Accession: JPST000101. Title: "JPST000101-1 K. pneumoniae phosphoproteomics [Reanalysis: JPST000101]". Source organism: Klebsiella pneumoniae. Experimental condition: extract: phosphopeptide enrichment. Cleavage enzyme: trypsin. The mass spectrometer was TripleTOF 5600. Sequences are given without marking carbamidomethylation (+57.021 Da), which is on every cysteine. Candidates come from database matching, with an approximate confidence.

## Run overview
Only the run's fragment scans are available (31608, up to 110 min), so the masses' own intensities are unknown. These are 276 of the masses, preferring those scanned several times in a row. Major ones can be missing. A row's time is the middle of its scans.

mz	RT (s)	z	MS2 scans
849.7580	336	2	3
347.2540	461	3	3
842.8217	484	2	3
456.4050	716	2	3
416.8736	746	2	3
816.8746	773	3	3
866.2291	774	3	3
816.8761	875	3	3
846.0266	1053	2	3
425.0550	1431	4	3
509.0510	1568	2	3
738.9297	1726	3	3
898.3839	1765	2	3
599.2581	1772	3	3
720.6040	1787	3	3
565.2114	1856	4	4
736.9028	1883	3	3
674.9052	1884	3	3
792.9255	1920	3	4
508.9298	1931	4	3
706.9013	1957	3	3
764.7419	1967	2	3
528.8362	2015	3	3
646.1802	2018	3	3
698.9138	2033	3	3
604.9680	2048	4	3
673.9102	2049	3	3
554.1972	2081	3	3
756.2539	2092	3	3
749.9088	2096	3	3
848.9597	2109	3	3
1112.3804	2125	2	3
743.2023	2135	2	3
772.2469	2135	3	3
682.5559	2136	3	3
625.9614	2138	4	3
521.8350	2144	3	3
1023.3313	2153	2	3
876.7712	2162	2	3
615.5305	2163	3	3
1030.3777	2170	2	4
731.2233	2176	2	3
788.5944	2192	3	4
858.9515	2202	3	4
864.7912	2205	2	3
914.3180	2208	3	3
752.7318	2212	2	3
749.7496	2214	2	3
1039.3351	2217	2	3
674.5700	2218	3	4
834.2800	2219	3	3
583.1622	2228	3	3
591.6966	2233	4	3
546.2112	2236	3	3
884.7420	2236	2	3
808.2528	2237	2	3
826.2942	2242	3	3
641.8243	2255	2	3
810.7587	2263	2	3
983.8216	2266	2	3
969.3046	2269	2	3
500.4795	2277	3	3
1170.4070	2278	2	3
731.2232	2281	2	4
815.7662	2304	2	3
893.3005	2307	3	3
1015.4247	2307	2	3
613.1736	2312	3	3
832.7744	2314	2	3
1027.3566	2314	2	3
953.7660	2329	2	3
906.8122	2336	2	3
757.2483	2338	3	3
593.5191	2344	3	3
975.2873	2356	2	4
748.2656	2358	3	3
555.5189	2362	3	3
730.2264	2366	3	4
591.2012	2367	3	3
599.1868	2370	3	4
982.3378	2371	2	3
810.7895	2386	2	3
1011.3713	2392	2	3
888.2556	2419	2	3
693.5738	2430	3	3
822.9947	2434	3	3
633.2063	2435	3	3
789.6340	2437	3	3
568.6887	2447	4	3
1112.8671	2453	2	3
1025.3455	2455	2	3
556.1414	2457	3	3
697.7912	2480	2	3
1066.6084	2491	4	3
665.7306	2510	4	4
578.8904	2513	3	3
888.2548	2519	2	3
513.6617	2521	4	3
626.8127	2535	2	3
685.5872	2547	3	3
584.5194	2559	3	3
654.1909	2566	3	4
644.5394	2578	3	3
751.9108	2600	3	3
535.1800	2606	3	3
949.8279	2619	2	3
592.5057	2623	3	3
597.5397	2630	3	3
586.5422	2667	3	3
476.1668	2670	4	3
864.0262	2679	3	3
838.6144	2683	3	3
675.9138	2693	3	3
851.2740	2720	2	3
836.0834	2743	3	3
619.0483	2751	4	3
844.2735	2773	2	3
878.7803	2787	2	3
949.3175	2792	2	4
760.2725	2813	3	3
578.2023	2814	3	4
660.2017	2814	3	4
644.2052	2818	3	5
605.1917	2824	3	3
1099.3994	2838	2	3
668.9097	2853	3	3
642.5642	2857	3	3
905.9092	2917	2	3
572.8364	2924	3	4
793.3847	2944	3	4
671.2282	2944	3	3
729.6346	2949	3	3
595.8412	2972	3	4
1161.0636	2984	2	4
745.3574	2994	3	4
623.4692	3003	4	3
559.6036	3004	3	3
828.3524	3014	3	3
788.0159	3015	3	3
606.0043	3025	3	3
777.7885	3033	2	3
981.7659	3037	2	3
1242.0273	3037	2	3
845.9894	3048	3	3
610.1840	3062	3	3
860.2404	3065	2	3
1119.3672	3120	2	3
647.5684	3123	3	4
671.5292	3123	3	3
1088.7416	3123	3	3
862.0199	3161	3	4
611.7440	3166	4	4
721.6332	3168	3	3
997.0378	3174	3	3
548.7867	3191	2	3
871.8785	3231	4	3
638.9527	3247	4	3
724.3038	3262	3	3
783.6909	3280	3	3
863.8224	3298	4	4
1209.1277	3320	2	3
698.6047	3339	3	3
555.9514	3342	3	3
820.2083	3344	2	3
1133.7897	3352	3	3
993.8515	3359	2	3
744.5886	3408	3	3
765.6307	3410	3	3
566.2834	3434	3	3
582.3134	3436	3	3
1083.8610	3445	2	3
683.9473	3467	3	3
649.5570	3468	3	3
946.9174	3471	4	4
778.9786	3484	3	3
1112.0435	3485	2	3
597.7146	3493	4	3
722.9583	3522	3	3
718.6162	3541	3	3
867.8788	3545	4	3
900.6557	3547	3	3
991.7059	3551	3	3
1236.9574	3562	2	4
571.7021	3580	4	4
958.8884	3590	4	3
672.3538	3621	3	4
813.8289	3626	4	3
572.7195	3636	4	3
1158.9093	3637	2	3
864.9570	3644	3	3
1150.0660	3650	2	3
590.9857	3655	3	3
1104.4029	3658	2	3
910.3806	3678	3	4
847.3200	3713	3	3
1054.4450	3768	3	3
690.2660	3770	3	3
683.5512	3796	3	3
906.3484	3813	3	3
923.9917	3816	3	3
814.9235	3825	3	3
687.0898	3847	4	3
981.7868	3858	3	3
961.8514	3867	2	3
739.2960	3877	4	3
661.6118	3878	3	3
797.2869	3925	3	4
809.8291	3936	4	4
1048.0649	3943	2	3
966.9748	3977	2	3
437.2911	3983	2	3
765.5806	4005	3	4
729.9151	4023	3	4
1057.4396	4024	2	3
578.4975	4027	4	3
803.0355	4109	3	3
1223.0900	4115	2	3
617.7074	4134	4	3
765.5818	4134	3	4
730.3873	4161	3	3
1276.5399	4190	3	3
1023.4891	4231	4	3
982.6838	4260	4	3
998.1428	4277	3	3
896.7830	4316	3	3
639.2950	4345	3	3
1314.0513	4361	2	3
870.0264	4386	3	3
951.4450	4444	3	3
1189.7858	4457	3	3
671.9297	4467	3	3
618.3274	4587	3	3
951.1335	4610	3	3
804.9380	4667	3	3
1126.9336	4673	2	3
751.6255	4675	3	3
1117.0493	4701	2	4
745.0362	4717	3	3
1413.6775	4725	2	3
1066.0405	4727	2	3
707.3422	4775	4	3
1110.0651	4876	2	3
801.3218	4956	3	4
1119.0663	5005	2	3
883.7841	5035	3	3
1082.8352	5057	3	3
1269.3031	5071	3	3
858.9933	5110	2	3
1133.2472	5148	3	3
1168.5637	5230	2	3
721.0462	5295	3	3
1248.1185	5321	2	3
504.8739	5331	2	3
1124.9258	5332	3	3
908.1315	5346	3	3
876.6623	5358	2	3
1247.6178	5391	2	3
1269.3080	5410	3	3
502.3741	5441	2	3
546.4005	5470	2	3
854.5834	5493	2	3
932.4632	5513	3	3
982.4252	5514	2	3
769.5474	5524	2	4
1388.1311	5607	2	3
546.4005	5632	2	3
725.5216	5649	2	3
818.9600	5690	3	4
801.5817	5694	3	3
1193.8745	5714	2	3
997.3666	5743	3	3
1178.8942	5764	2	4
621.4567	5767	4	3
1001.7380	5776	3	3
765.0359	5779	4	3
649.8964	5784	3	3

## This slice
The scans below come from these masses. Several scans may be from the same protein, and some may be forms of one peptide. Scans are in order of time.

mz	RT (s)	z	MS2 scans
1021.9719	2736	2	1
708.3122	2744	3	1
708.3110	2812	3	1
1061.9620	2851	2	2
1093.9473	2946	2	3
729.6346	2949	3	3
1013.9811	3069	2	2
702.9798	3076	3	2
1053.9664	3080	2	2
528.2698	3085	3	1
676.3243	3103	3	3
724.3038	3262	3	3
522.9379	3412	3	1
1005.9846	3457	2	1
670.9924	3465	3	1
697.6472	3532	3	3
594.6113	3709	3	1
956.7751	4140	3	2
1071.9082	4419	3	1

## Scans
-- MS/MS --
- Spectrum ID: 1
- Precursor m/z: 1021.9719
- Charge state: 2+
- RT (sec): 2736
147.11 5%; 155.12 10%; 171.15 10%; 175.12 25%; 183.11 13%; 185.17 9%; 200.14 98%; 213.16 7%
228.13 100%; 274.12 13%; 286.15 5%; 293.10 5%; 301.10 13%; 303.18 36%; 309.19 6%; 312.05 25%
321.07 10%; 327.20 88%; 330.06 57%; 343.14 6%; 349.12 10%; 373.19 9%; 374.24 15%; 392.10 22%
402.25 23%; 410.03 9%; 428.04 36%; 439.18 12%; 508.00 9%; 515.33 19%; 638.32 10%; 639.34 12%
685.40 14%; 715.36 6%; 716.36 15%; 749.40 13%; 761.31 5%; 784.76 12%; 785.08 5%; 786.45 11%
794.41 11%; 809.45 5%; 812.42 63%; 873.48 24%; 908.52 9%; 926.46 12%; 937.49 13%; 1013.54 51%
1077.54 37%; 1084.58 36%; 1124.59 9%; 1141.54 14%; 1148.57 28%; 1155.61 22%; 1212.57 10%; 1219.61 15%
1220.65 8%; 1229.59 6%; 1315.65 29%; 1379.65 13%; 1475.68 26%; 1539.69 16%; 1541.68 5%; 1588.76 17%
Putative IDs:
#1 NIVLCCAAGM(ox)STSM(ox)LVQR [90%]
Protein: PTS system lactose/cellobiose-specific transporter subunit IIB (gmuB_2, A0A2X3DAF4)
Fragment matches:
m/z 175.12: y1
m/z 200.14: a2
m/z 228.13: b2
m/z 286.15: y2-NH3
m/z 303.18: y2
m/z 309.19: b3-H2O
m/z 327.20: b3
m/z 373.19: int. VLC
m/z 392.10: int. CCA
m/z 402.25: y3
m/z 515.33: y4
m/z 685.40: y6-CH4SO
m/z 749.40: y6
m/z 786.45: y7-CH4SO
m/z 873.48: y8-CH4SO
m/z 937.49: y8
m/z 1077.54: y10-CH4SO
m/z 1141.54: y10
m/z 1148.57: y11-CH4SO
m/z 1212.57: y11
m/z 1219.61: y12-CH4SO
m/z 1379.65: y13-CH4SO

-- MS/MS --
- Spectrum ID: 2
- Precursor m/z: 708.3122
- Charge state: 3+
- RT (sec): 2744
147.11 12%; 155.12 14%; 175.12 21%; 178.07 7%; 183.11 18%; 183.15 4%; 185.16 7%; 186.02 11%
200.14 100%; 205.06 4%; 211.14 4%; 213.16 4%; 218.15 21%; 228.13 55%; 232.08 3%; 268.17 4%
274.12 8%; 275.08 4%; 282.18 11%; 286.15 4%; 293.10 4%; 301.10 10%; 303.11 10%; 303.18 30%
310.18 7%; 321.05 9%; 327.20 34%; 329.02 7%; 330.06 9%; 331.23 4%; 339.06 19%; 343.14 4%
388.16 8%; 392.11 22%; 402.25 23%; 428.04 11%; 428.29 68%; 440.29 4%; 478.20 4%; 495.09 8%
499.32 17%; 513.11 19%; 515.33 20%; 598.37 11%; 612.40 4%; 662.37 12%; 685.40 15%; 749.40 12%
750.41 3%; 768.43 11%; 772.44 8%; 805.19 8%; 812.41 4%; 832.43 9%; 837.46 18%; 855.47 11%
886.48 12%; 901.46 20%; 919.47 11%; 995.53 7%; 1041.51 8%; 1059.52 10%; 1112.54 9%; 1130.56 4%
Relative to scan 1, the neutral mass is about 79.99 Da heavier. Recurring here: that scan's b2, b3, y1, y2, y3, y4 and y6.
Putative IDs:
#1 NIVLCCAAGM(ox)ST(ph)SM(ox)LVQR [70%]
#2 NIVLCCAAGM(ox)S(ph)TSM(ox)LVQR [25%]
Protein: PTS system lactose/cellobiose-specific transporter subunit IIB (gmuB_2, A0A2X3DAF4)
Fragment matches, assuming the first:
m/z 175.12: y1
m/z 200.14: a2
m/z 228.13: b2
m/z 286.15: y2-NH3
m/z 303.11: int. CAA
m/z 303.18: y2
m/z 310.18: b3-NH3
m/z 327.20: b3
m/z 392.11: int. CCA
m/z 402.25: y3
m/z 440.29: b4
m/z 515.33: y4
m/z 598.37: y5-CH4SO
m/z 662.37: y5
m/z 685.40: y6-CH4SO
m/z 749.40: y6
m/z 832.43: y7-H3PO4
m/z 919.47: y8-H3PO4

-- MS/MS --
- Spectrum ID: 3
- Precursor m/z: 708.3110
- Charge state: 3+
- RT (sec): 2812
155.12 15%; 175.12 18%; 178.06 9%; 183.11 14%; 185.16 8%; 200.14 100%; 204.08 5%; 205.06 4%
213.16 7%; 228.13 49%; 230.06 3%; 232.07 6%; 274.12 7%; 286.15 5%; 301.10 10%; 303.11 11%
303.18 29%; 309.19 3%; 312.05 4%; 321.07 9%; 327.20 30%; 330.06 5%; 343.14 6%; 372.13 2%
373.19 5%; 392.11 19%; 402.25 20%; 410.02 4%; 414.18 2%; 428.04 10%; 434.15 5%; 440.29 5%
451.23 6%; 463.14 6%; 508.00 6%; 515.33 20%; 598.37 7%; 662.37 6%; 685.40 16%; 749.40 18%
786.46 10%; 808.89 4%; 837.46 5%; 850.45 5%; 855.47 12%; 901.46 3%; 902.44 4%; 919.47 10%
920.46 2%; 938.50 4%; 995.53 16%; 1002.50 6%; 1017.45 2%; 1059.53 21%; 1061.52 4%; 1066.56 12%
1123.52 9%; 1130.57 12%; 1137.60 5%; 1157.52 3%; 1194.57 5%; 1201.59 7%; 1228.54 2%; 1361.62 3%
Relative to scan 1, this peptide measures about 79.98 Da heavier. The peaks in common include that scan's b2, b3, y1, y2, y3, y4 and y6. Shifted by that mass: that scan's y8 to 1017.45.
Putative IDs:
#1 NIVLCCAAGM(ox)S(ph)TSM(ox)LVQR [95%]
Protein: PTS system lactose/cellobiose-specific transporter subunit IIB (gmuB_2, A0A2X3DAF4)
Fragment matches:
m/z 175.12: y1
m/z 185.16: int. IV-CO
m/z 200.14: a2
m/z 204.08: int. CA-CO
m/z 205.06: int. GM(ox)
m/z 213.16: int. IV
m/z 228.13: b2
m/z 232.07: int. CA
m/z 274.12: int. LC
m/z 286.15: y2-NH3
m/z 303.11: int. CAA
m/z 303.18: y2
m/z 309.19: b3-H2O
m/z 321.07: int. CC
m/z 327.20: b3
m/z 373.19: int. VLC
m/z 392.11: int. CCA
m/z 402.25: y3
m/z 434.15: int. LCC
m/z 440.29: b4
m/z 463.14: int. CCAA
m/z 515.33: y4
m/z 598.37: y5-CH4SO
m/z 685.40: y6-CH4SO
m/z 749.40: y6
m/z 850.45: y7
m/z 919.47: y8-H3PO4
m/z 1017.45: y8
m/z 1123.52: y10-H3PO4
m/z 1194.57: y11-H3PO4
m/z 1228.54: y11-CH4SO

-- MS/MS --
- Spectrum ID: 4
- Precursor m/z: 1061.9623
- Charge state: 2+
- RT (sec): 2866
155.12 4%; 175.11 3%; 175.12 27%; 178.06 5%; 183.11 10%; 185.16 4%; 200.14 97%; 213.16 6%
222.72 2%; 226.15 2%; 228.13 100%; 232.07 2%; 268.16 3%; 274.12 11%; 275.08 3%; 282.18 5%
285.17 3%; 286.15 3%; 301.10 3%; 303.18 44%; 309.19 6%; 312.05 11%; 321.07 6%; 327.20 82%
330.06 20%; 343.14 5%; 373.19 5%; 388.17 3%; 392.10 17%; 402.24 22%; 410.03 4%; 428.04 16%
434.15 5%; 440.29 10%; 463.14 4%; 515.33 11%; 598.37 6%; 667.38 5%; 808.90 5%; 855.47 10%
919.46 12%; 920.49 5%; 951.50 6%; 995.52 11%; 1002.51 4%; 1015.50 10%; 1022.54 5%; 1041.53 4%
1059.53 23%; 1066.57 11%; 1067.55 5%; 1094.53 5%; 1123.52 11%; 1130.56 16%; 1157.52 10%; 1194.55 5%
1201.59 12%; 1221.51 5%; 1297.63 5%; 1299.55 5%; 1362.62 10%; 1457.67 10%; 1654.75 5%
Putative IDs:
#1 NIVLCCAAGM(ox)STS(ph)M(ox)LVQR [45%]
#2 NIVLCCAAGM(ox)S(ph)TSM(ox)LVQR [25%]
#3 NIVLCCAAGM(ox)ST(ph)SM(ox)LVQR [25%]
Protein: PTS system lactose/cellobiose-specific transporter subunit IIB (gmuB_2, A0A2X3DAF4)
Fragment matches, assuming the first:
m/z 175.12: y1
m/z 185.16: int. IV-CO
m/z 200.14: a2
m/z 213.16: int. IV
m/z 228.13: b2
m/z 232.07: int. CA
m/z 274.12: int. LC
m/z 285.17: y2-H2O
m/z 286.15: y2-NH3
m/z 303.18: y2
m/z 309.19: b3-H2O
m/z 321.07: int. CC
m/z 327.20: b3
m/z 373.19: int. VLC
m/z 392.10: int. CCA
m/z 402.24: y3
m/z 434.15: int. LCC
m/z 440.29: b4
m/z 463.14: int. CCAA
m/z 515.33: y4
m/z 598.37: y5-CH4SO
m/z 919.46: y8-H3PO4
m/z 1123.52: y10-H3PO4
m/z 1194.55: y11-H3PO4
m/z 1221.51: y10

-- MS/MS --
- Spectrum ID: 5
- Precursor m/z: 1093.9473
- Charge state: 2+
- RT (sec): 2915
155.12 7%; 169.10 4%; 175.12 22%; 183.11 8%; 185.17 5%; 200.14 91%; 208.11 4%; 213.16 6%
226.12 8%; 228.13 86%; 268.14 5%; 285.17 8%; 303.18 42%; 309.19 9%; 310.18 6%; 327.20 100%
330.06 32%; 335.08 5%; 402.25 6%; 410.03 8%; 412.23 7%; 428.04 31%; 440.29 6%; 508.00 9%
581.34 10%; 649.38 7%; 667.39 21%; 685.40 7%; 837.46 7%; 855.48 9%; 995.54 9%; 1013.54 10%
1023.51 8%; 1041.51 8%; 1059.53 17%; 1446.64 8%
Putative IDs:
#1 NIVLCCAAGM(ox)S(ph)TS(ph)MLVQR [40%]
#2 NIVLCCAAGM(ox)ST(ph)S(ph)MLVQR [20%]
#3 NIVLCCAAGM(ox)S(ph)T(ph)SMLVQR [15%]
#4 NIVLCCAAGMS(ph)T(ph)SM(ox)LVQR [10%]
Protein: PTS system lactose/cellobiose-specific transporter subunit IIB (gmuB_2, A0A2X3DAF4)
Fragment matches, assuming the first:
m/z 175.12: y1
m/z 185.17: int. IV-CO
m/z 200.14: a2
m/z 213.16: int. IV
m/z 228.13: b2
m/z 285.17: y2-H2O
m/z 303.18: y2
m/z 309.19: b3-H2O
m/z 310.18: b3-NH3
m/z 327.20: b3
m/z 402.25: y3
m/z 440.29: b4

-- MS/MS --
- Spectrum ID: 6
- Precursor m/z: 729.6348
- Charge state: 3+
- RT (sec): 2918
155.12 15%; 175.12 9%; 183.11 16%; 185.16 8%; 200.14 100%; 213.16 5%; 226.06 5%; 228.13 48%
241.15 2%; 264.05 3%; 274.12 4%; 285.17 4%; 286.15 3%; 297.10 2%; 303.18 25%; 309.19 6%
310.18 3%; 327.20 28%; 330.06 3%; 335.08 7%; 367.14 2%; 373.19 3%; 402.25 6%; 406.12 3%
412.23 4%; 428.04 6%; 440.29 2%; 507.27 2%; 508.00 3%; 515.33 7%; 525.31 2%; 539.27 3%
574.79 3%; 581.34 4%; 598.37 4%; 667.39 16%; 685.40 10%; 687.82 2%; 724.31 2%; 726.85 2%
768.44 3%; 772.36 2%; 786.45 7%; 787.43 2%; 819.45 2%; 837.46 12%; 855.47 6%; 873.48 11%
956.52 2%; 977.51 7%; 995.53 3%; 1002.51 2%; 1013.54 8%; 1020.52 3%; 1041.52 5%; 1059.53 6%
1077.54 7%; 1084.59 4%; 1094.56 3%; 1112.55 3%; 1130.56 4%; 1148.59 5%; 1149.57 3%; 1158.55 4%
Putative IDs:
#1 NIVLCCAAGM(ox)S(ph)TS(ph)MLVQR [35%]
#2 NIVLCCAAGM(ox)ST(ph)S(ph)MLVQR [20%]
#3 NIVLCCAAGM(ox)S(ph)T(ph)SMLVQR [20%]
#4 NIVLCCAAGMS(ph)T(ph)SM(ox)LVQR [15%]
Protein: PTS system lactose/cellobiose-specific transporter subunit IIB (gmuB_2, A0A2X3DAF4)
Fragment matches, assuming the first:
m/z 175.12: y1
m/z 185.16: int. IV-CO
m/z 200.14: a2
m/z 213.16: int. IV
m/z 228.13: b2
m/z 274.12: int. LC
m/z 285.17: y2-H2O
m/z 286.15: y2-NH3
m/z 303.18: y2
m/z 309.19: b3-H2O
m/z 310.18: b3-NH3
m/z 327.20: b3
m/z 373.19: int. VLC
m/z 402.25: y3
m/z 440.29: b4
m/z 515.33: y4

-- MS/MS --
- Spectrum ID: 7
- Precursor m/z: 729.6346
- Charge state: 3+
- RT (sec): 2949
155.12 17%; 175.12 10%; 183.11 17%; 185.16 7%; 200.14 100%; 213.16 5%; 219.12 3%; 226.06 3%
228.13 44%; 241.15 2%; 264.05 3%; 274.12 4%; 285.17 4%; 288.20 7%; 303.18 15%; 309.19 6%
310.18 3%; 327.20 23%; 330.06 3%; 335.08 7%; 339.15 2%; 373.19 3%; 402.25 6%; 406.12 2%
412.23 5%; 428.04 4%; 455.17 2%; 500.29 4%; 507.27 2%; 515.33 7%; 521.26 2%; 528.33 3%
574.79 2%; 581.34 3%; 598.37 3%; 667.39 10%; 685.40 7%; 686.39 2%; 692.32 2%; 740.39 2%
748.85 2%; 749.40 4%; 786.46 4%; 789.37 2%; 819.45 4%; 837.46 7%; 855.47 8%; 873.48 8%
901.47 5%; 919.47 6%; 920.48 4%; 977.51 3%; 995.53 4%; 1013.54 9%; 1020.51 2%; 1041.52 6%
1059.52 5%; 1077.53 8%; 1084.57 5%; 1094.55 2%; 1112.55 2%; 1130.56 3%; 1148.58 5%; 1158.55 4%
Compared with scan 3, this peptide measures about 63.97 Da heavier. The peaks in common include scan 3's b2, b3, y1, y2, y3, y4 and y6.
Putative IDs:
#1 NIVLCCAAGMS(ph)T(ph)SM(ox)LVQR [70%]
#2 NIVLCCAAGMS(ph)TS(ph)M(ox)LVQR [10%]
#3 NIVLCCAAGM(ox)S(ph)T(ph)SMLVQR [5%]
#4 anything else [15%]
Protein: PTS system lactose/cellobiose-specific transporter subunit IIB (gmuB_2, A0A2X3DAF4)
Fragment matches, assuming the first:
m/z 175.12: y1
m/z 185.16: int. IV-CO
m/z 200.14: a2
m/z 213.16: int. IV
m/z 228.13: b2
m/z 274.12: int. LC
m/z 285.17: y2-H2O
m/z 303.18: y2
m/z 309.19: b3-H2O
m/z 310.18: b3-NH3
m/z 327.20: b3
m/z 373.19: int. VLC
m/z 402.25: y3
m/z 515.33: y4
m/z 598.37: y5-CH4SO
m/z 685.40: y6-CH4SO
m/z 749.40: y6

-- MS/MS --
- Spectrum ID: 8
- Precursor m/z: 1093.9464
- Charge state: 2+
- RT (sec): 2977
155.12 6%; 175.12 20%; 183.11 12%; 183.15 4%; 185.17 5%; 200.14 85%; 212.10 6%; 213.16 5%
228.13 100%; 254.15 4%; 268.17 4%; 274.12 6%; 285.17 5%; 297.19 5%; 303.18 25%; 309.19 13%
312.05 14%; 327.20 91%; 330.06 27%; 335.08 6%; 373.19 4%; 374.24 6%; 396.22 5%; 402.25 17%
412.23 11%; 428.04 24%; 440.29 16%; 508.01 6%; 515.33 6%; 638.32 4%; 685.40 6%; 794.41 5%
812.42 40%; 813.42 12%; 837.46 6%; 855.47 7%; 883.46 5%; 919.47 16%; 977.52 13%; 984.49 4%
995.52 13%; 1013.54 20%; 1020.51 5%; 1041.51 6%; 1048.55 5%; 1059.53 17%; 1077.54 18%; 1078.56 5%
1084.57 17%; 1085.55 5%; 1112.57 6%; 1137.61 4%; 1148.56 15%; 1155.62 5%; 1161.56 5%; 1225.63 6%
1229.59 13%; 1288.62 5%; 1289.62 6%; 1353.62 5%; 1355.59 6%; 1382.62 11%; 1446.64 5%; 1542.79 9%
Putative IDs:
#1 NIVLCCAAGM(ox)S(ph)TS(ph)MLVQR [40%]
#2 NIVLCCAAGM(ox)ST(ph)S(ph)MLVQR [20%]
#3 NIVLCCAAGM(ox)S(ph)T(ph)SMLVQR [20%]
#4 NIVLCCAAGMS(ph)T(ph)SM(ox)LVQR [10%]
Protein: PTS system lactose/cellobiose-specific transporter subunit IIB (gmuB_2, A0A2X3DAF4)
Fragment matches, assuming the first:
m/z 175.12: y1
m/z 185.17: int. IV-CO
m/z 200.14: a2
m/z 213.16: int. IV
m/z 228.13: b2
m/z 274.12: int. LC
m/z 285.17: y2-H2O
m/z 303.18: y2
m/z 309.19: b3-H2O
m/z 327.20: b3
m/z 373.19: int. VLC
m/z 402.25: y3
m/z 440.29: b4
m/z 515.33: y4

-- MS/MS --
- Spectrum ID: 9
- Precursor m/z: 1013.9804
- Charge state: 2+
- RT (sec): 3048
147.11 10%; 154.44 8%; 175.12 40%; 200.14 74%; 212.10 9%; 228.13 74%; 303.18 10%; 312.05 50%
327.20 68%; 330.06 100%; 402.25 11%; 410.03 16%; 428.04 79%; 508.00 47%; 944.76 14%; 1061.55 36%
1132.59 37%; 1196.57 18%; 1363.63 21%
Relative to scan 1, this peptide measures about 15.98 Da lighter. Shared peaks include that scan's b2, b3, y1, y2 and y3. Shifted by that mass: that scan's y11 to 1196.57.
Putative IDs:
#1 NIVLCCAAGM(ox)STSMLVQR [65%]
#2 NIVLCCAAGMSTSM(ox)LVQR [25%]
Protein: PTS system lactose/cellobiose-specific transporter subunit IIB (gmuB_2, A0A2X3DAF4)
Fragment matches, assuming the first:
m/z 175.12: y1
m/z 200.14: a2
m/z 228.13: b2
m/z 303.18: y2
m/z 327.20: b3
m/z 402.25: y3
m/z 1196.57: y11

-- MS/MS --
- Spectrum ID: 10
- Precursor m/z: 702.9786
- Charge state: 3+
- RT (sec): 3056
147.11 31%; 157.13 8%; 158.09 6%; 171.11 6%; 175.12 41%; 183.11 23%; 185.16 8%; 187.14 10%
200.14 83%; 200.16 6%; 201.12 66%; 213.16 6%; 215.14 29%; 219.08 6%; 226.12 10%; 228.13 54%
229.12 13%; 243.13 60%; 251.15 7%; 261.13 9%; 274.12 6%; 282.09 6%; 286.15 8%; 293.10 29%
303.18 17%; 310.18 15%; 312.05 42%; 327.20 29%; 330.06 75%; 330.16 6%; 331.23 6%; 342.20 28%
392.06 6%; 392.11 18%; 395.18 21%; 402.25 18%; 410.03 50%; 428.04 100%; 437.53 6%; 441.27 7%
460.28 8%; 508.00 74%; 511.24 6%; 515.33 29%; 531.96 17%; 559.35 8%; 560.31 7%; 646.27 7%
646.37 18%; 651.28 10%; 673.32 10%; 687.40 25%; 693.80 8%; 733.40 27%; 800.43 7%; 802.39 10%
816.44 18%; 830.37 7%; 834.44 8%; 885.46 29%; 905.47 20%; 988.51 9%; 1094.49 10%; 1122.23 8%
Relative to scan 3, the neutral mass is about 16.00 Da lighter. The peaks in common include scan 3's b2, b3, y1, y2, y3 and y4. Moved by the same mass: scan 3's y6 to 733.40.
Putative IDs:
#1 NIVLCCAAGM(ox)ST(ph)SMLVQR [50%]
#2 NIVLCCAAGM(ox)S(ph)TSMLVQR [45%]
Protein: PTS system lactose/cellobiose-specific transporter subunit IIB (gmuB_2, A0A2X3DAF4)
Fragment matches, assuming the first:
m/z 158.09: y1-NH3
m/z 175.12: y1
m/z 200.14: a2
m/z 228.13: b2
m/z 286.15: y2-NH3
m/z 303.18: y2
m/z 310.18: b3-NH3
m/z 327.20: b3
m/z 392.11: int. CCA
m/z 402.25: y3
m/z 515.33: y4
m/z 646.37: y5
m/z 733.40: y6
m/z 816.44: y7-H3PO4

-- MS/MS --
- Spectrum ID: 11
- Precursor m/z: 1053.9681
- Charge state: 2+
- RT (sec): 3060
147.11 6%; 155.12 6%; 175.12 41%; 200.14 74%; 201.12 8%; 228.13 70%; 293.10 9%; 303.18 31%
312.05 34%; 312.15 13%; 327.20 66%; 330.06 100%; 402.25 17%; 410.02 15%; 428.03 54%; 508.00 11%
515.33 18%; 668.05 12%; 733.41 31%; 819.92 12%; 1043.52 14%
Relative to scan 3, this peptide measures about 15.99 Da lighter. Shared peaks include that scan's b2, b3, y1, y2, y3 and y4. Shifted by that mass: scan 3's y6 to 733.41.
Putative IDs:
#1 NIVLCCAAGM(ox)S(ph)TSMLVQR [50%]
#2 NIVLCCAAGM(ox)ST(ph)SMLVQR [35%]
#3 anything else [15%]
Protein: PTS system lactose/cellobiose-specific transporter subunit IIB (gmuB_2, A0A2X3DAF4)
Fragment matches, assuming the first:
m/z 175.12: y1
m/z 200.14: a2
m/z 228.13: b2
m/z 303.18: y2
m/z 327.20: b3
m/z 402.25: y3
m/z 515.33: y4
m/z 733.41: y6

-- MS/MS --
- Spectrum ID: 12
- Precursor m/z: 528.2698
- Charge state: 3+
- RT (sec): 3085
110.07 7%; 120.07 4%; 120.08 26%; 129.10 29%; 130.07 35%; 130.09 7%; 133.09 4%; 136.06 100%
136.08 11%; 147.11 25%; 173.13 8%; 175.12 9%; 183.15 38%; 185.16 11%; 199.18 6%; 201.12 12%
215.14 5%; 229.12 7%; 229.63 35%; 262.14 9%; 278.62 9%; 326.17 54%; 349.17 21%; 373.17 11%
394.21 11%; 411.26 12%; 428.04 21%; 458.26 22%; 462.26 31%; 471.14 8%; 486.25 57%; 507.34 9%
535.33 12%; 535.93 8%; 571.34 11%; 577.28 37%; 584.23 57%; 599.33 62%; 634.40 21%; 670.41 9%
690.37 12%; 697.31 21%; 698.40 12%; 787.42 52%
Putative IDs:
#1 S(ph)RM(ox)ILVPIDISDK [99%]
Protein: Universal stress protein F (uspF, A0A377WHB3)
Fragment matches:
m/z 129.10: y1-H2O
m/z 130.09: y1-NH3
m/z 147.11: y1
m/z 173.13: int. IS-CO
m/z 201.12: int. IS
m/z 229.12: int. ID
m/z 262.14: y2
m/z 326.17: int. PID
m/z 349.17: y3
m/z 373.17: b3-H3PO4
m/z 394.21: y7++
m/z 462.26: y4
m/z 471.14: b3
m/z 486.25: b4-H3PO4
m/z 577.28: y5
m/z 584.23: b4
m/z 599.33: b5-H3PO4
m/z 690.37: y6
m/z 697.31: b5
m/z 698.40: b6-H3PO4
m/z 787.42: y7

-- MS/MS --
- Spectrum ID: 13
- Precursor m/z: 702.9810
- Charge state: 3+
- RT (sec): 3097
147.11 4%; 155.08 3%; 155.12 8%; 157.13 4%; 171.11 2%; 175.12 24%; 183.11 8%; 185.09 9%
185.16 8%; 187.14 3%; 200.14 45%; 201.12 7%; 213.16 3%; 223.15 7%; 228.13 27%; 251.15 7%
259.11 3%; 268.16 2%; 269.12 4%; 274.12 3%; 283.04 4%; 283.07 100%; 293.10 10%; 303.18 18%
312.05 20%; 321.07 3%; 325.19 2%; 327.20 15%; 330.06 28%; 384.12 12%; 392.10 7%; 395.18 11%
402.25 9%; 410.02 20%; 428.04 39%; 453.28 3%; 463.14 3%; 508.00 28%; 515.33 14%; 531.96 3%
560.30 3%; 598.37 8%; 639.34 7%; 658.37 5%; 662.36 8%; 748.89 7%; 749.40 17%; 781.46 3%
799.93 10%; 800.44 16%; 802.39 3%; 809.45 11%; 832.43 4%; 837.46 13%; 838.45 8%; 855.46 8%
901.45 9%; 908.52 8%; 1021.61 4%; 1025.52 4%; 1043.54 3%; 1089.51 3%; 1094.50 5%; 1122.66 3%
Against scan 3, this peptide measures about 15.99 Da lighter. The peaks in common include that scan's b2, b3, y1, y2, y3, y4 and y6.
Putative IDs:
#1 NIVLCCAAGMS(ph)TSM(ox)LVQR [60%]
#2 NIVLCCAAGMST(ph)SM(ox)LVQR [25%]
#3 anything else [15%]
Protein: PTS system lactose/cellobiose-specific transporter subunit IIB (gmuB_2, A0A2X3DAF4)
Fragment matches, assuming the first:
m/z 175.12: y1
m/z 200.14: a2
m/z 228.13: b2
m/z 303.18: y2
m/z 327.20: b3
m/z 392.10: int. CCA
m/z 402.25: y3
m/z 463.14: int. CCAA
m/z 515.33: y4
m/z 598.37: y5-CH4SO
m/z 662.36: y5
m/z 749.40: y6
m/z 832.43: y7-H2O

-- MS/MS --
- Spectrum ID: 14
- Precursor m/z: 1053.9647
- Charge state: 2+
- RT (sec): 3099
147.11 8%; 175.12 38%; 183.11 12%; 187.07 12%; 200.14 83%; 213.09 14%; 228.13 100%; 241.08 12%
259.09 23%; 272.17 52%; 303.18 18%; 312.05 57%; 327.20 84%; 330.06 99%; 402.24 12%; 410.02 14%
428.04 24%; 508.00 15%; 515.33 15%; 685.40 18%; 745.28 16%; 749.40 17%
Putative IDs:
#1 NIVLCCAAGM(ox)S(ph)TSMLVQR [35%]
#2 NIVLCCAAGMS(ph)TSM(ox)LVQR [30%]
#3 NIVLCCAAGMST(ph)SM(ox)LVQR [20%]
#4 anything else [15%]
Protein: PTS system lactose/cellobiose-specific transporter subunit IIB (gmuB_2, A0A2X3DAF4)
Fragment matches, assuming the first:
m/z 175.12: y1
m/z 200.14: a2
m/z 228.13: b2
m/z 303.18: y2
m/z 327.20: b3
m/z 402.24: y3
m/z 515.33: y4

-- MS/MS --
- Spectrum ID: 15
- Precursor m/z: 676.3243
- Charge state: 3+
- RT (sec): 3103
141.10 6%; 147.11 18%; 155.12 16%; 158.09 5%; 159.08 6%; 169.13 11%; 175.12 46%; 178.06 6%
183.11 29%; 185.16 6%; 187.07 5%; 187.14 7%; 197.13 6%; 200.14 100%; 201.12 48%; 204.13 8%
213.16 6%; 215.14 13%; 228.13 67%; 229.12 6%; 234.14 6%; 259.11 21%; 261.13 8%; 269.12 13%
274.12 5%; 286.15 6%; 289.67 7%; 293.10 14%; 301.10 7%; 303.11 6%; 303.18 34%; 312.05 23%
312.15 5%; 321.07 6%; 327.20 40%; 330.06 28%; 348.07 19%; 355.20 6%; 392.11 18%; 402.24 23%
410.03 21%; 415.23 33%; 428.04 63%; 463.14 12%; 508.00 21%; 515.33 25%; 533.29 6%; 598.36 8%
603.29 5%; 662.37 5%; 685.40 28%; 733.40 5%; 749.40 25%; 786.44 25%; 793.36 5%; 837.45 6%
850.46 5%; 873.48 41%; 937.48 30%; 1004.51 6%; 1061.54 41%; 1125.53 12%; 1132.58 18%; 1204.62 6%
Against scan 1, this peptide measures about 15.98 Da lighter. Recurring here: scan 1's b2, b3, y1, y2, y3, y4, y6 and y8.
Putative IDs:
#1 NIVLCCAAGMSTSM(ox)LVQR [99%]
Protein: PTS system lactose/cellobiose-specific transporter subunit IIB (gmuB_2, A0A2X3DAF4)
Fragment matches:
m/z 158.09: y1-NH3
m/z 175.12: y1
m/z 200.14: a2
m/z 228.13: b2
m/z 286.15: y2-NH3
m/z 303.11: int. CAA
m/z 303.18: y2
m/z 327.20: b3
m/z 392.11: int. CCA
m/z 402.24: y3
m/z 463.14: int. CCAA
m/z 515.33: y4
m/z 598.36: y5-CH4SO
m/z 662.37: y5
m/z 685.40: y6-CH4SO
m/z 749.40: y6
m/z 850.46: y7
m/z 873.48: y8-CH4SO
m/z 937.48: y8
m/z 1061.54: y10-CH4SO
m/z 1125.53: y10
m/z 1132.58: y11-CH4SO

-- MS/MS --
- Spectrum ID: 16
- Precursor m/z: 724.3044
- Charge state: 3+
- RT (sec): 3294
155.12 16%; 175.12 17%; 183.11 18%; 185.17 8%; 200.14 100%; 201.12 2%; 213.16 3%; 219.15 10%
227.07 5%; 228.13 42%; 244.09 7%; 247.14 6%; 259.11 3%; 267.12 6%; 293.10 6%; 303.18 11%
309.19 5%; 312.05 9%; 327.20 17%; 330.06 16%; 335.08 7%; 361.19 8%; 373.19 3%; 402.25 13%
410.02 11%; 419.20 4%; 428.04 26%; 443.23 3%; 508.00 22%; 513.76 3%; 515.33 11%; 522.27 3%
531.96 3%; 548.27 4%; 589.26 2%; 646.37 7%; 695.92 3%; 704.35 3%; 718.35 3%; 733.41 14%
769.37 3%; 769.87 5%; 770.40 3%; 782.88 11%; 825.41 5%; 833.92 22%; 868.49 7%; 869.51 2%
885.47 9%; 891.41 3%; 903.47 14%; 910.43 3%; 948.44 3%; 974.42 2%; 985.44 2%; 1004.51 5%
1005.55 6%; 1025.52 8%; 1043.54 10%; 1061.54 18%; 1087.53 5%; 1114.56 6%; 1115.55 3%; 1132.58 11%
Relative to scan 3, this peptide measures about 47.98 Da heavier. Shared peaks include that scan's b2, b3, y1, y2, y3 and y4.
Putative IDs:
#1 NIVLCCAAGMS(ph)T(ph)SMLVQR [80%]
#2 NIVLCCAAGMS(ph)TS(ph)MLVQR [5%]
#3 anything else [15%]
Protein: PTS system lactose/cellobiose-specific transporter subunit IIB (gmuB_2, A0A2X3DAF4)
Fragment matches, assuming the first:
m/z 175.12: y1
m/z 200.14: a2
m/z 228.13: b2
m/z 303.18: y2
m/z 309.19: b3-H2O
m/z 327.20: b3
m/z 373.19: int. VLC
m/z 402.25: y3
m/z 515.33: y4
m/z 646.37: y5
m/z 733.41: y6

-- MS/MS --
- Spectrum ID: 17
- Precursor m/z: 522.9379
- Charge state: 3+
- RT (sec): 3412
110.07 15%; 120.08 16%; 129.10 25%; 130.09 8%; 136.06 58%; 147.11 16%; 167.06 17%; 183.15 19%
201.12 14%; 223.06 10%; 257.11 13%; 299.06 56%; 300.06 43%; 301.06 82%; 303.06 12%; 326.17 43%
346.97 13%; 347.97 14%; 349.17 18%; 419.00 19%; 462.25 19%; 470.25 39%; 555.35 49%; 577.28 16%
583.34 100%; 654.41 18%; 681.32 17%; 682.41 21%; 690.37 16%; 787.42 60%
Compared with scan 12, this peptide measures about 16.00 Da lighter. Recurring here: scan 12's y1, y3, y4, y5, y6 and y7. Shifted by that mass: that scan's b5 to 681.32.
Putative IDs:
#1 S(ph)RMILVPIDISDK [99%]
Protein: Universal stress protein F (uspF, A0A377WHB3)
Fragment matches:
m/z 129.10: y1-H2O
m/z 130.09: y1-NH3
m/z 147.11: y1
m/z 326.17: int. PID
m/z 349.17: y3
m/z 462.25: y4
m/z 470.25: b4-H3PO4
m/z 577.28: y5
m/z 583.34: b5-H3PO4
m/z 681.32: b5
m/z 682.41: b6-H3PO4
m/z 690.37: y6
m/z 787.42: y7

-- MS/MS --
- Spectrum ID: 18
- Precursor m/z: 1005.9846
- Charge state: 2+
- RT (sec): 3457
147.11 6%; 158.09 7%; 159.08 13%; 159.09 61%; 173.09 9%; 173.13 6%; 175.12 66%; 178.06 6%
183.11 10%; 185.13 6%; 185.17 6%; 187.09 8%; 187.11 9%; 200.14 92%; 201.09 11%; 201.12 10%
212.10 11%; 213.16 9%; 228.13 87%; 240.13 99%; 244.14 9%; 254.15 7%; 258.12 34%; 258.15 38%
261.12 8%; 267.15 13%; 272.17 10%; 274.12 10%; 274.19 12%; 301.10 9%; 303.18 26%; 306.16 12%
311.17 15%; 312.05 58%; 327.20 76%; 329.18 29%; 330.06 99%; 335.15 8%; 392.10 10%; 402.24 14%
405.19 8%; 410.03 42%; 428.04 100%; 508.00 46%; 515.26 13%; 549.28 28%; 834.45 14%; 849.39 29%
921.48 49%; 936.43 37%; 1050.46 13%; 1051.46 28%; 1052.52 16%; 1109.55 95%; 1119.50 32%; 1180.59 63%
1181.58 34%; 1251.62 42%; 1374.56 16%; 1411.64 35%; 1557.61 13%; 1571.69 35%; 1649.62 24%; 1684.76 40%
Against scan 15, this peptide measures about 16.00 Da lighter. The peaks in common include that scan's b2, b3, y1, y2 and y3. Shifted by that mass: that scan's y7 to 834.45, y8 to 921.48, y10 to 1109.55.
Putative IDs:
#1 NIVLCCAAGMSTSMLVQR [99%]
Protein: PTS system lactose/cellobiose-specific transporter subunit IIB (gmuB_2, A0A2X3DAF4)
Fragment matches:
m/z 158.09: y1-NH3
m/z 175.12: y1
m/z 185.17: int. IV-CO
m/z 200.14: a2
m/z 213.16: int. IV
m/z 228.13: b2
m/z 274.12: int. LC
m/z 303.18: y2
m/z 327.20: b3
m/z 392.10: int. CCA
m/z 402.24: y3
m/z 834.45: y7
m/z 921.48: y8
m/z 1052.52: y9
m/z 1109.55: y10
m/z 1180.59: y11
m/z 1251.62: y12
m/z 1411.64: y13
m/z 1571.69: y14
m/z 1684.76: y15

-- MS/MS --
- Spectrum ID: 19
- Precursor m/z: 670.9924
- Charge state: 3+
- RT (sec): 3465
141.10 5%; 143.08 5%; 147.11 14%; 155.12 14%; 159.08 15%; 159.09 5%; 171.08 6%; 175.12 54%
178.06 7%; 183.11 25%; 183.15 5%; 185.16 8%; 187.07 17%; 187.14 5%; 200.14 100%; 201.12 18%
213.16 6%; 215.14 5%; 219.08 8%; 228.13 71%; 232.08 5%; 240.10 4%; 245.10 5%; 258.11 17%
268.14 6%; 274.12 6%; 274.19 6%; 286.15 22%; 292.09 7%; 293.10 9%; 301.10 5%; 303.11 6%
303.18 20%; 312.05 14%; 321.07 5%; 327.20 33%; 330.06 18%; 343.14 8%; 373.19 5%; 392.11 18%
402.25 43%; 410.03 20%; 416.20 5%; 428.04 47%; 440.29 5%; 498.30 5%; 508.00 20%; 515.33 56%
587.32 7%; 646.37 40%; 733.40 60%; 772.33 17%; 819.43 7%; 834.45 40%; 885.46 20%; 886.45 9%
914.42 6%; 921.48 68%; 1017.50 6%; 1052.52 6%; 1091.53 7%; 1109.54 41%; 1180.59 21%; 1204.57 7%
Same neutral mass as scan 18, at another charge and at about the same time. Recurring here: scan 18's y1, y2, y3, y7, y8, y9, y10 and y11.
Putative IDs:
#1 NIVLCCAAGMSTSMLVQR [99%]
Protein: PTS system lactose/cellobiose-specific transporter subunit IIB (gmuB_2, A0A2X3DAF4)
Fragment matches:
m/z 143.08: int. AA
m/z 175.12: y1
m/z 185.16: int. IV-CO
m/z 200.14: a2
m/z 213.16: int. IV
m/z 219.08: int. MS
m/z 228.13: b2
m/z 232.08: int. CA
m/z 274.12: int. LC
m/z 286.15: y2-NH3
m/z 303.11: int. CAA
m/z 303.18: y2
m/z 321.07: int. CC
m/z 327.20: b3
m/z 373.19: int. VLC
m/z 392.11: int. CCA
m/z 402.25: y3
m/z 440.29: b4
m/z 498.30: y4-NH3
m/z 515.33: y4
m/z 646.37: y5
m/z 733.40: y6
m/z 834.45: y7
m/z 921.48: y8
m/z 1052.52: y9
m/z 1091.53: y10-H2O
m/z 1109.54: y10
m/z 1180.59: y11

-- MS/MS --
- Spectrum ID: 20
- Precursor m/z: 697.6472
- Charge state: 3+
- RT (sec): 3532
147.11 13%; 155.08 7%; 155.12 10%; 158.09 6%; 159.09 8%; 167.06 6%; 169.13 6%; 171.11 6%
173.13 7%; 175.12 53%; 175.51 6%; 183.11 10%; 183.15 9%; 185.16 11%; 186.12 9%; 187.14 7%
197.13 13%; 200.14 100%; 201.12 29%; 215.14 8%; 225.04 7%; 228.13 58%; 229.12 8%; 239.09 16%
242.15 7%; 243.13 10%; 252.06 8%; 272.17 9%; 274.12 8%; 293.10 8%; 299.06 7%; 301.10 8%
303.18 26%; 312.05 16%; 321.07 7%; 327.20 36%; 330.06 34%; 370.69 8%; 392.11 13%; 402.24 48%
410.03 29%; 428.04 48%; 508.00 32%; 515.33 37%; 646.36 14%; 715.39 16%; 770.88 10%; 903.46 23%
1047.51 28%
Against scan 3, the neutral mass is about 31.99 Da lighter. Shared peaks include that scan's b2, b3, y1, y2, y3 and y4.
Putative IDs:
#1 NIVLCCAAGMSTS(ph)MLVQR [85%]
#2 NIVLCCAAGMS(ph)TSMLVQR [10%]
Protein: PTS system lactose/cellobiose-specific transporter subunit IIB (gmuB_2, A0A2X3DAF4)
Fragment matches, assuming the first:
m/z 158.09: y1-NH3
m/z 175.12: y1
m/z 200.14: a2
m/z 228.13: b2
m/z 274.12: int. LC
m/z 303.18: y2
m/z 321.07: int. CC
m/z 327.20: b3
m/z 392.11: int. CCA
m/z 402.24: y3
m/z 515.33: y4
m/z 646.36: y5
m/z 715.39: y6-H3PO4
m/z 903.46: y8-H3PO4

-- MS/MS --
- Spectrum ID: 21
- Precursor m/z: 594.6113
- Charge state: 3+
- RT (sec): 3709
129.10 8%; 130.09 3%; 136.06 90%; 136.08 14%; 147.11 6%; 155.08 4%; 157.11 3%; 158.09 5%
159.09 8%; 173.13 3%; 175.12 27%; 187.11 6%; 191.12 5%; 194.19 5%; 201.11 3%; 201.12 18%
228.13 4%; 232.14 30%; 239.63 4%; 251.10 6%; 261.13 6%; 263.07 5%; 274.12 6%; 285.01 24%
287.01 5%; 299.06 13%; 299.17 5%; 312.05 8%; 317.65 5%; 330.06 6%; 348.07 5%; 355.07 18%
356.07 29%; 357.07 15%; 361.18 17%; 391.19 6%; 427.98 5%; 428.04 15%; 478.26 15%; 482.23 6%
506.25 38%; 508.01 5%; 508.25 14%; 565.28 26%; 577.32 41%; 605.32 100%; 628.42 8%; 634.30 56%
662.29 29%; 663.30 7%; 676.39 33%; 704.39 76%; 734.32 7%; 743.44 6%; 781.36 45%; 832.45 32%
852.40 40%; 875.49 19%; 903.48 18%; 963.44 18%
Putative IDs:
#1 RWYVVQAFS(ph)GFEGR [99%]
Protein: Transcription termination/antitermination protein NusG (nusG, A0A377Y6B5)
Fragment matches:
m/z 136.08: imm Y
m/z 157.11: y1-H2O
m/z 158.09: y1-NH3
m/z 159.09: imm W
m/z 175.12: y1
m/z 228.13: int. VQ
m/z 232.14: y2
m/z 299.17: int. VQA
m/z 317.65: y6-H3PO4++
m/z 361.18: y3
m/z 391.19: y7-H3PO4++
m/z 478.26: a3
m/z 506.25: b3
m/z 508.25: y4
m/z 565.28: y5
m/z 577.32: a4
m/z 605.32: b4
m/z 634.30: y6-H3PO4
m/z 676.39: a5
m/z 704.39: b5
m/z 781.36: y7-H3PO4
m/z 832.45: b6
m/z 852.40: y8-H3PO4
m/z 875.49: a7
m/z 903.48: b7

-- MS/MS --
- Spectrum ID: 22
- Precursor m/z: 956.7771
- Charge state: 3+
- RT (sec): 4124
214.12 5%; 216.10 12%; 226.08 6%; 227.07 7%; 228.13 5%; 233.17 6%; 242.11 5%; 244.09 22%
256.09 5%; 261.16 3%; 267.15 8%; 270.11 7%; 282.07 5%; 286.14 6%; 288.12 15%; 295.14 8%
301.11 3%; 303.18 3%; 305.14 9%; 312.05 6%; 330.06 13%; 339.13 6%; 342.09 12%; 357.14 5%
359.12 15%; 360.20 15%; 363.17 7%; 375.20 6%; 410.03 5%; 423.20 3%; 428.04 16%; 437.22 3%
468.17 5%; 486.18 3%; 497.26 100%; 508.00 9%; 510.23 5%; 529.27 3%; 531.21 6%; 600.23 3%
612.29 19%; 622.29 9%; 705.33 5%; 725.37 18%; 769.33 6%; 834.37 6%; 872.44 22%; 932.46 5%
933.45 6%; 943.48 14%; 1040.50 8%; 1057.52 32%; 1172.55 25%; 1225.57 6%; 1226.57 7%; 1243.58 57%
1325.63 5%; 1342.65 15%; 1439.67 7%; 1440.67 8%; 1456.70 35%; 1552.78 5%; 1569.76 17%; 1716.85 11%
Putative IDs:
#1 TADQDSATSQFFINVADNAFLDHGQR [99%]
Protein: Peptidyl-prolyl cis-trans isomerase (ppiA, A6TF02)
Fragment matches:
m/z 214.12: int. NV
m/z 216.10: int. SQ
m/z 228.13: int. IN
m/z 233.17: int. FI-CO
m/z 244.09: int. DQ
m/z 261.16: int. FI
m/z 267.15: int. FF-CO
m/z 270.11: b3-H2O
m/z 286.14: int. VAD
m/z 288.12: b3
m/z 295.14: int. FF
m/z 301.11: int. ADN
m/z 303.18: y2
m/z 359.12: int. DQD
m/z 360.20: y3
m/z 363.17: int. SQF
m/z 375.20: int. FIN
m/z 423.20: int. QFF
m/z 497.26: y4
m/z 510.23: int. SQFF
m/z 529.27: y9++
m/z 531.21: b5
m/z 600.23: b6-H2O
m/z 612.29: y5
m/z 622.29: y11++
m/z 725.37: y6
m/z 872.44: y7
m/z 932.46: y16++
m/z 943.48: y8
m/z 1040.50: y9-NH3
m/z 1057.52: y9
m/z 1172.55: y10
m/z 1225.57: y11-H2O
m/z 1226.57: y11-NH3
m/z 1243.58: y11
m/z 1325.63: y12-NH3
m/z 1342.65: y12
m/z 1439.67: y13-NH3
m/z 1440.67: y13-NH3 iso1
m/z 1456.70: y13
m/z 1569.76: y14
m/z 1716.85: y15

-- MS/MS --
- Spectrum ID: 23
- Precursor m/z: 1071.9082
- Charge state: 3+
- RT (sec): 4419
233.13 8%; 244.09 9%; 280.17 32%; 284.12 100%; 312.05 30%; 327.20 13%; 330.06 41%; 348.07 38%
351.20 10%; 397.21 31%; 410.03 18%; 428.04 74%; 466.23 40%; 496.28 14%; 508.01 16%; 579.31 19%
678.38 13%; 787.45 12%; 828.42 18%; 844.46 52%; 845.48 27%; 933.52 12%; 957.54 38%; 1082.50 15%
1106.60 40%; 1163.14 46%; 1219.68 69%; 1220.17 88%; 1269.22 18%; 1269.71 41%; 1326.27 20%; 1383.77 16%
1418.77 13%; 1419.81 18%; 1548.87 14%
Putative IDs:
#1 S(ph)LPADLVIIASHRPDITTYLLGSNAAAVVR [90%]
Protein: Universal stress protein F (uspF, A0A377WHB3)
Fragment matches:
m/z 280.17: b3-H3PO4
m/z 284.12: int. PAD
m/z 351.20: b4-H3PO4
m/z 397.21: int. LPAD
m/z 466.23: b5-H3PO4
m/z 496.28: int. PADLV
m/z 579.31: b6-H3PO4
m/z 678.38: b7-H3PO4
m/z 787.45: y8
m/z 844.46: y9
m/z 957.54: y10
m/z 1106.60: y21++
m/z 1163.14: y22++
m/z 1219.68: y23++
m/z 1269.22: y24++
m/z 1269.71: y24++ iso1
m/z 1418.77: y27++
m/z 1548.87: y15

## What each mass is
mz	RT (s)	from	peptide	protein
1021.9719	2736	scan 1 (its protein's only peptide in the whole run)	NIVLCCAAGM(ox)STSM(ox)LVQR	PTS system lactose/cellobiose-specific transporter subunit IIB (A0A2X3DAF4) (rests on one peptide)
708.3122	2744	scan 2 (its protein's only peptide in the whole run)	NIVLCCAAGM(ox)ST(ph)SM(ox)LVQR (site uncertain)	PTS system lactose/cellobiose-specific transporter subunit IIB (A0A2X3DAF4) (rests on one peptide)
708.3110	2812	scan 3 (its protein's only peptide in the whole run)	NIVLCCAAGM(ox)S(ph)TSM(ox)LVQR	PTS system lactose/cellobiose-specific transporter subunit IIB (A0A2X3DAF4) (rests on one peptide)
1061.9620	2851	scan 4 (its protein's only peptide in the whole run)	NIVLCCAAGM(ox)STS(ph)M(ox)LVQR (site uncertain)	PTS system lactose/cellobiose-specific transporter subunit IIB (A0A2X3DAF4) (rests on one peptide)
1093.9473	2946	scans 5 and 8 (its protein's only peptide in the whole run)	NIVLCCAAGM(ox)S(ph)TS(ph)MLVQR (site uncertain)	PTS system lactose/cellobiose-specific transporter subunit IIB (A0A2X3DAF4) (rests on one peptide)
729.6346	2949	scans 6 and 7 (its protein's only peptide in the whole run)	NIVLCCAAGMS(ph)T(ph)SM(ox)LVQR (site uncertain)	PTS system lactose/cellobiose-specific transporter subunit IIB (A0A2X3DAF4) (rests on one peptide)
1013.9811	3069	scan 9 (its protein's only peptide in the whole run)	NIVLCCAAGM(ox)STSMLVQR (site uncertain)	PTS system lactose/cellobiose-specific transporter subunit IIB (A0A2X3DAF4) (rests on one peptide)
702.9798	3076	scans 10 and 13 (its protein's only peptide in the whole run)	NIVLCCAAGMS(ph)TSM(ox)LVQR (site uncertain)	PTS system lactose/cellobiose-specific transporter subunit IIB (A0A2X3DAF4) (rests on one peptide)
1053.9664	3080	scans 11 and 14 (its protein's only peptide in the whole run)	NIVLCCAAGM(ox)S(ph)TSMLVQR (site uncertain)	PTS system lactose/cellobiose-specific transporter subunit IIB (A0A2X3DAF4) (rests on one peptide)
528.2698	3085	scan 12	S(ph)RM(ox)ILVPIDISDK	uspF
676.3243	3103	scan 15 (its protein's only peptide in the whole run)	NIVLCCAAGMSTSM(ox)LVQR	PTS system lactose/cellobiose-specific transporter subunit IIB (A0A2X3DAF4) (rests on one peptide)
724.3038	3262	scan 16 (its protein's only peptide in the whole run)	NIVLCCAAGMS(ph)T(ph)SMLVQR (site uncertain)	PTS system lactose/cellobiose-specific transporter subunit IIB (A0A2X3DAF4) (rests on one peptide)
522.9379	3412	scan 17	S(ph)RMILVPIDISDK	uspF
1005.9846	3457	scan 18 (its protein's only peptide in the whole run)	NIVLCCAAGMSTSMLVQR	PTS system lactose/cellobiose-specific transporter subunit IIB (A0A2X3DAF4) (rests on one peptide)
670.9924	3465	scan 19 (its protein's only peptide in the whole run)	NIVLCCAAGMSTSMLVQR	PTS system lactose/cellobiose-specific transporter subunit IIB (A0A2X3DAF4) (rests on one peptide)
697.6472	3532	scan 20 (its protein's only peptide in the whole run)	NIVLCCAAGMSTS(ph)MLVQR (site uncertain)	PTS system lactose/cellobiose-specific transporter subunit IIB (A0A2X3DAF4) (rests on one peptide)
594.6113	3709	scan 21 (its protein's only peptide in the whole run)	RWYVVQAFS(ph)GFEGR	nusG (rests on one peptide)
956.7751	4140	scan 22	TADQDSATSQFFINVADNAFLDHGQR	ppiA
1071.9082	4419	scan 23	S(ph)LPADLVIIASHRPDITTYLLGSNAAAVVR	uspF

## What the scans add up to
- Scans 12, 17 and 23: 2 peptides of Universal stress protein F (uspF, A0A377WHB3). These scans cover residues 2-14 and 105-134 of its 212 residues.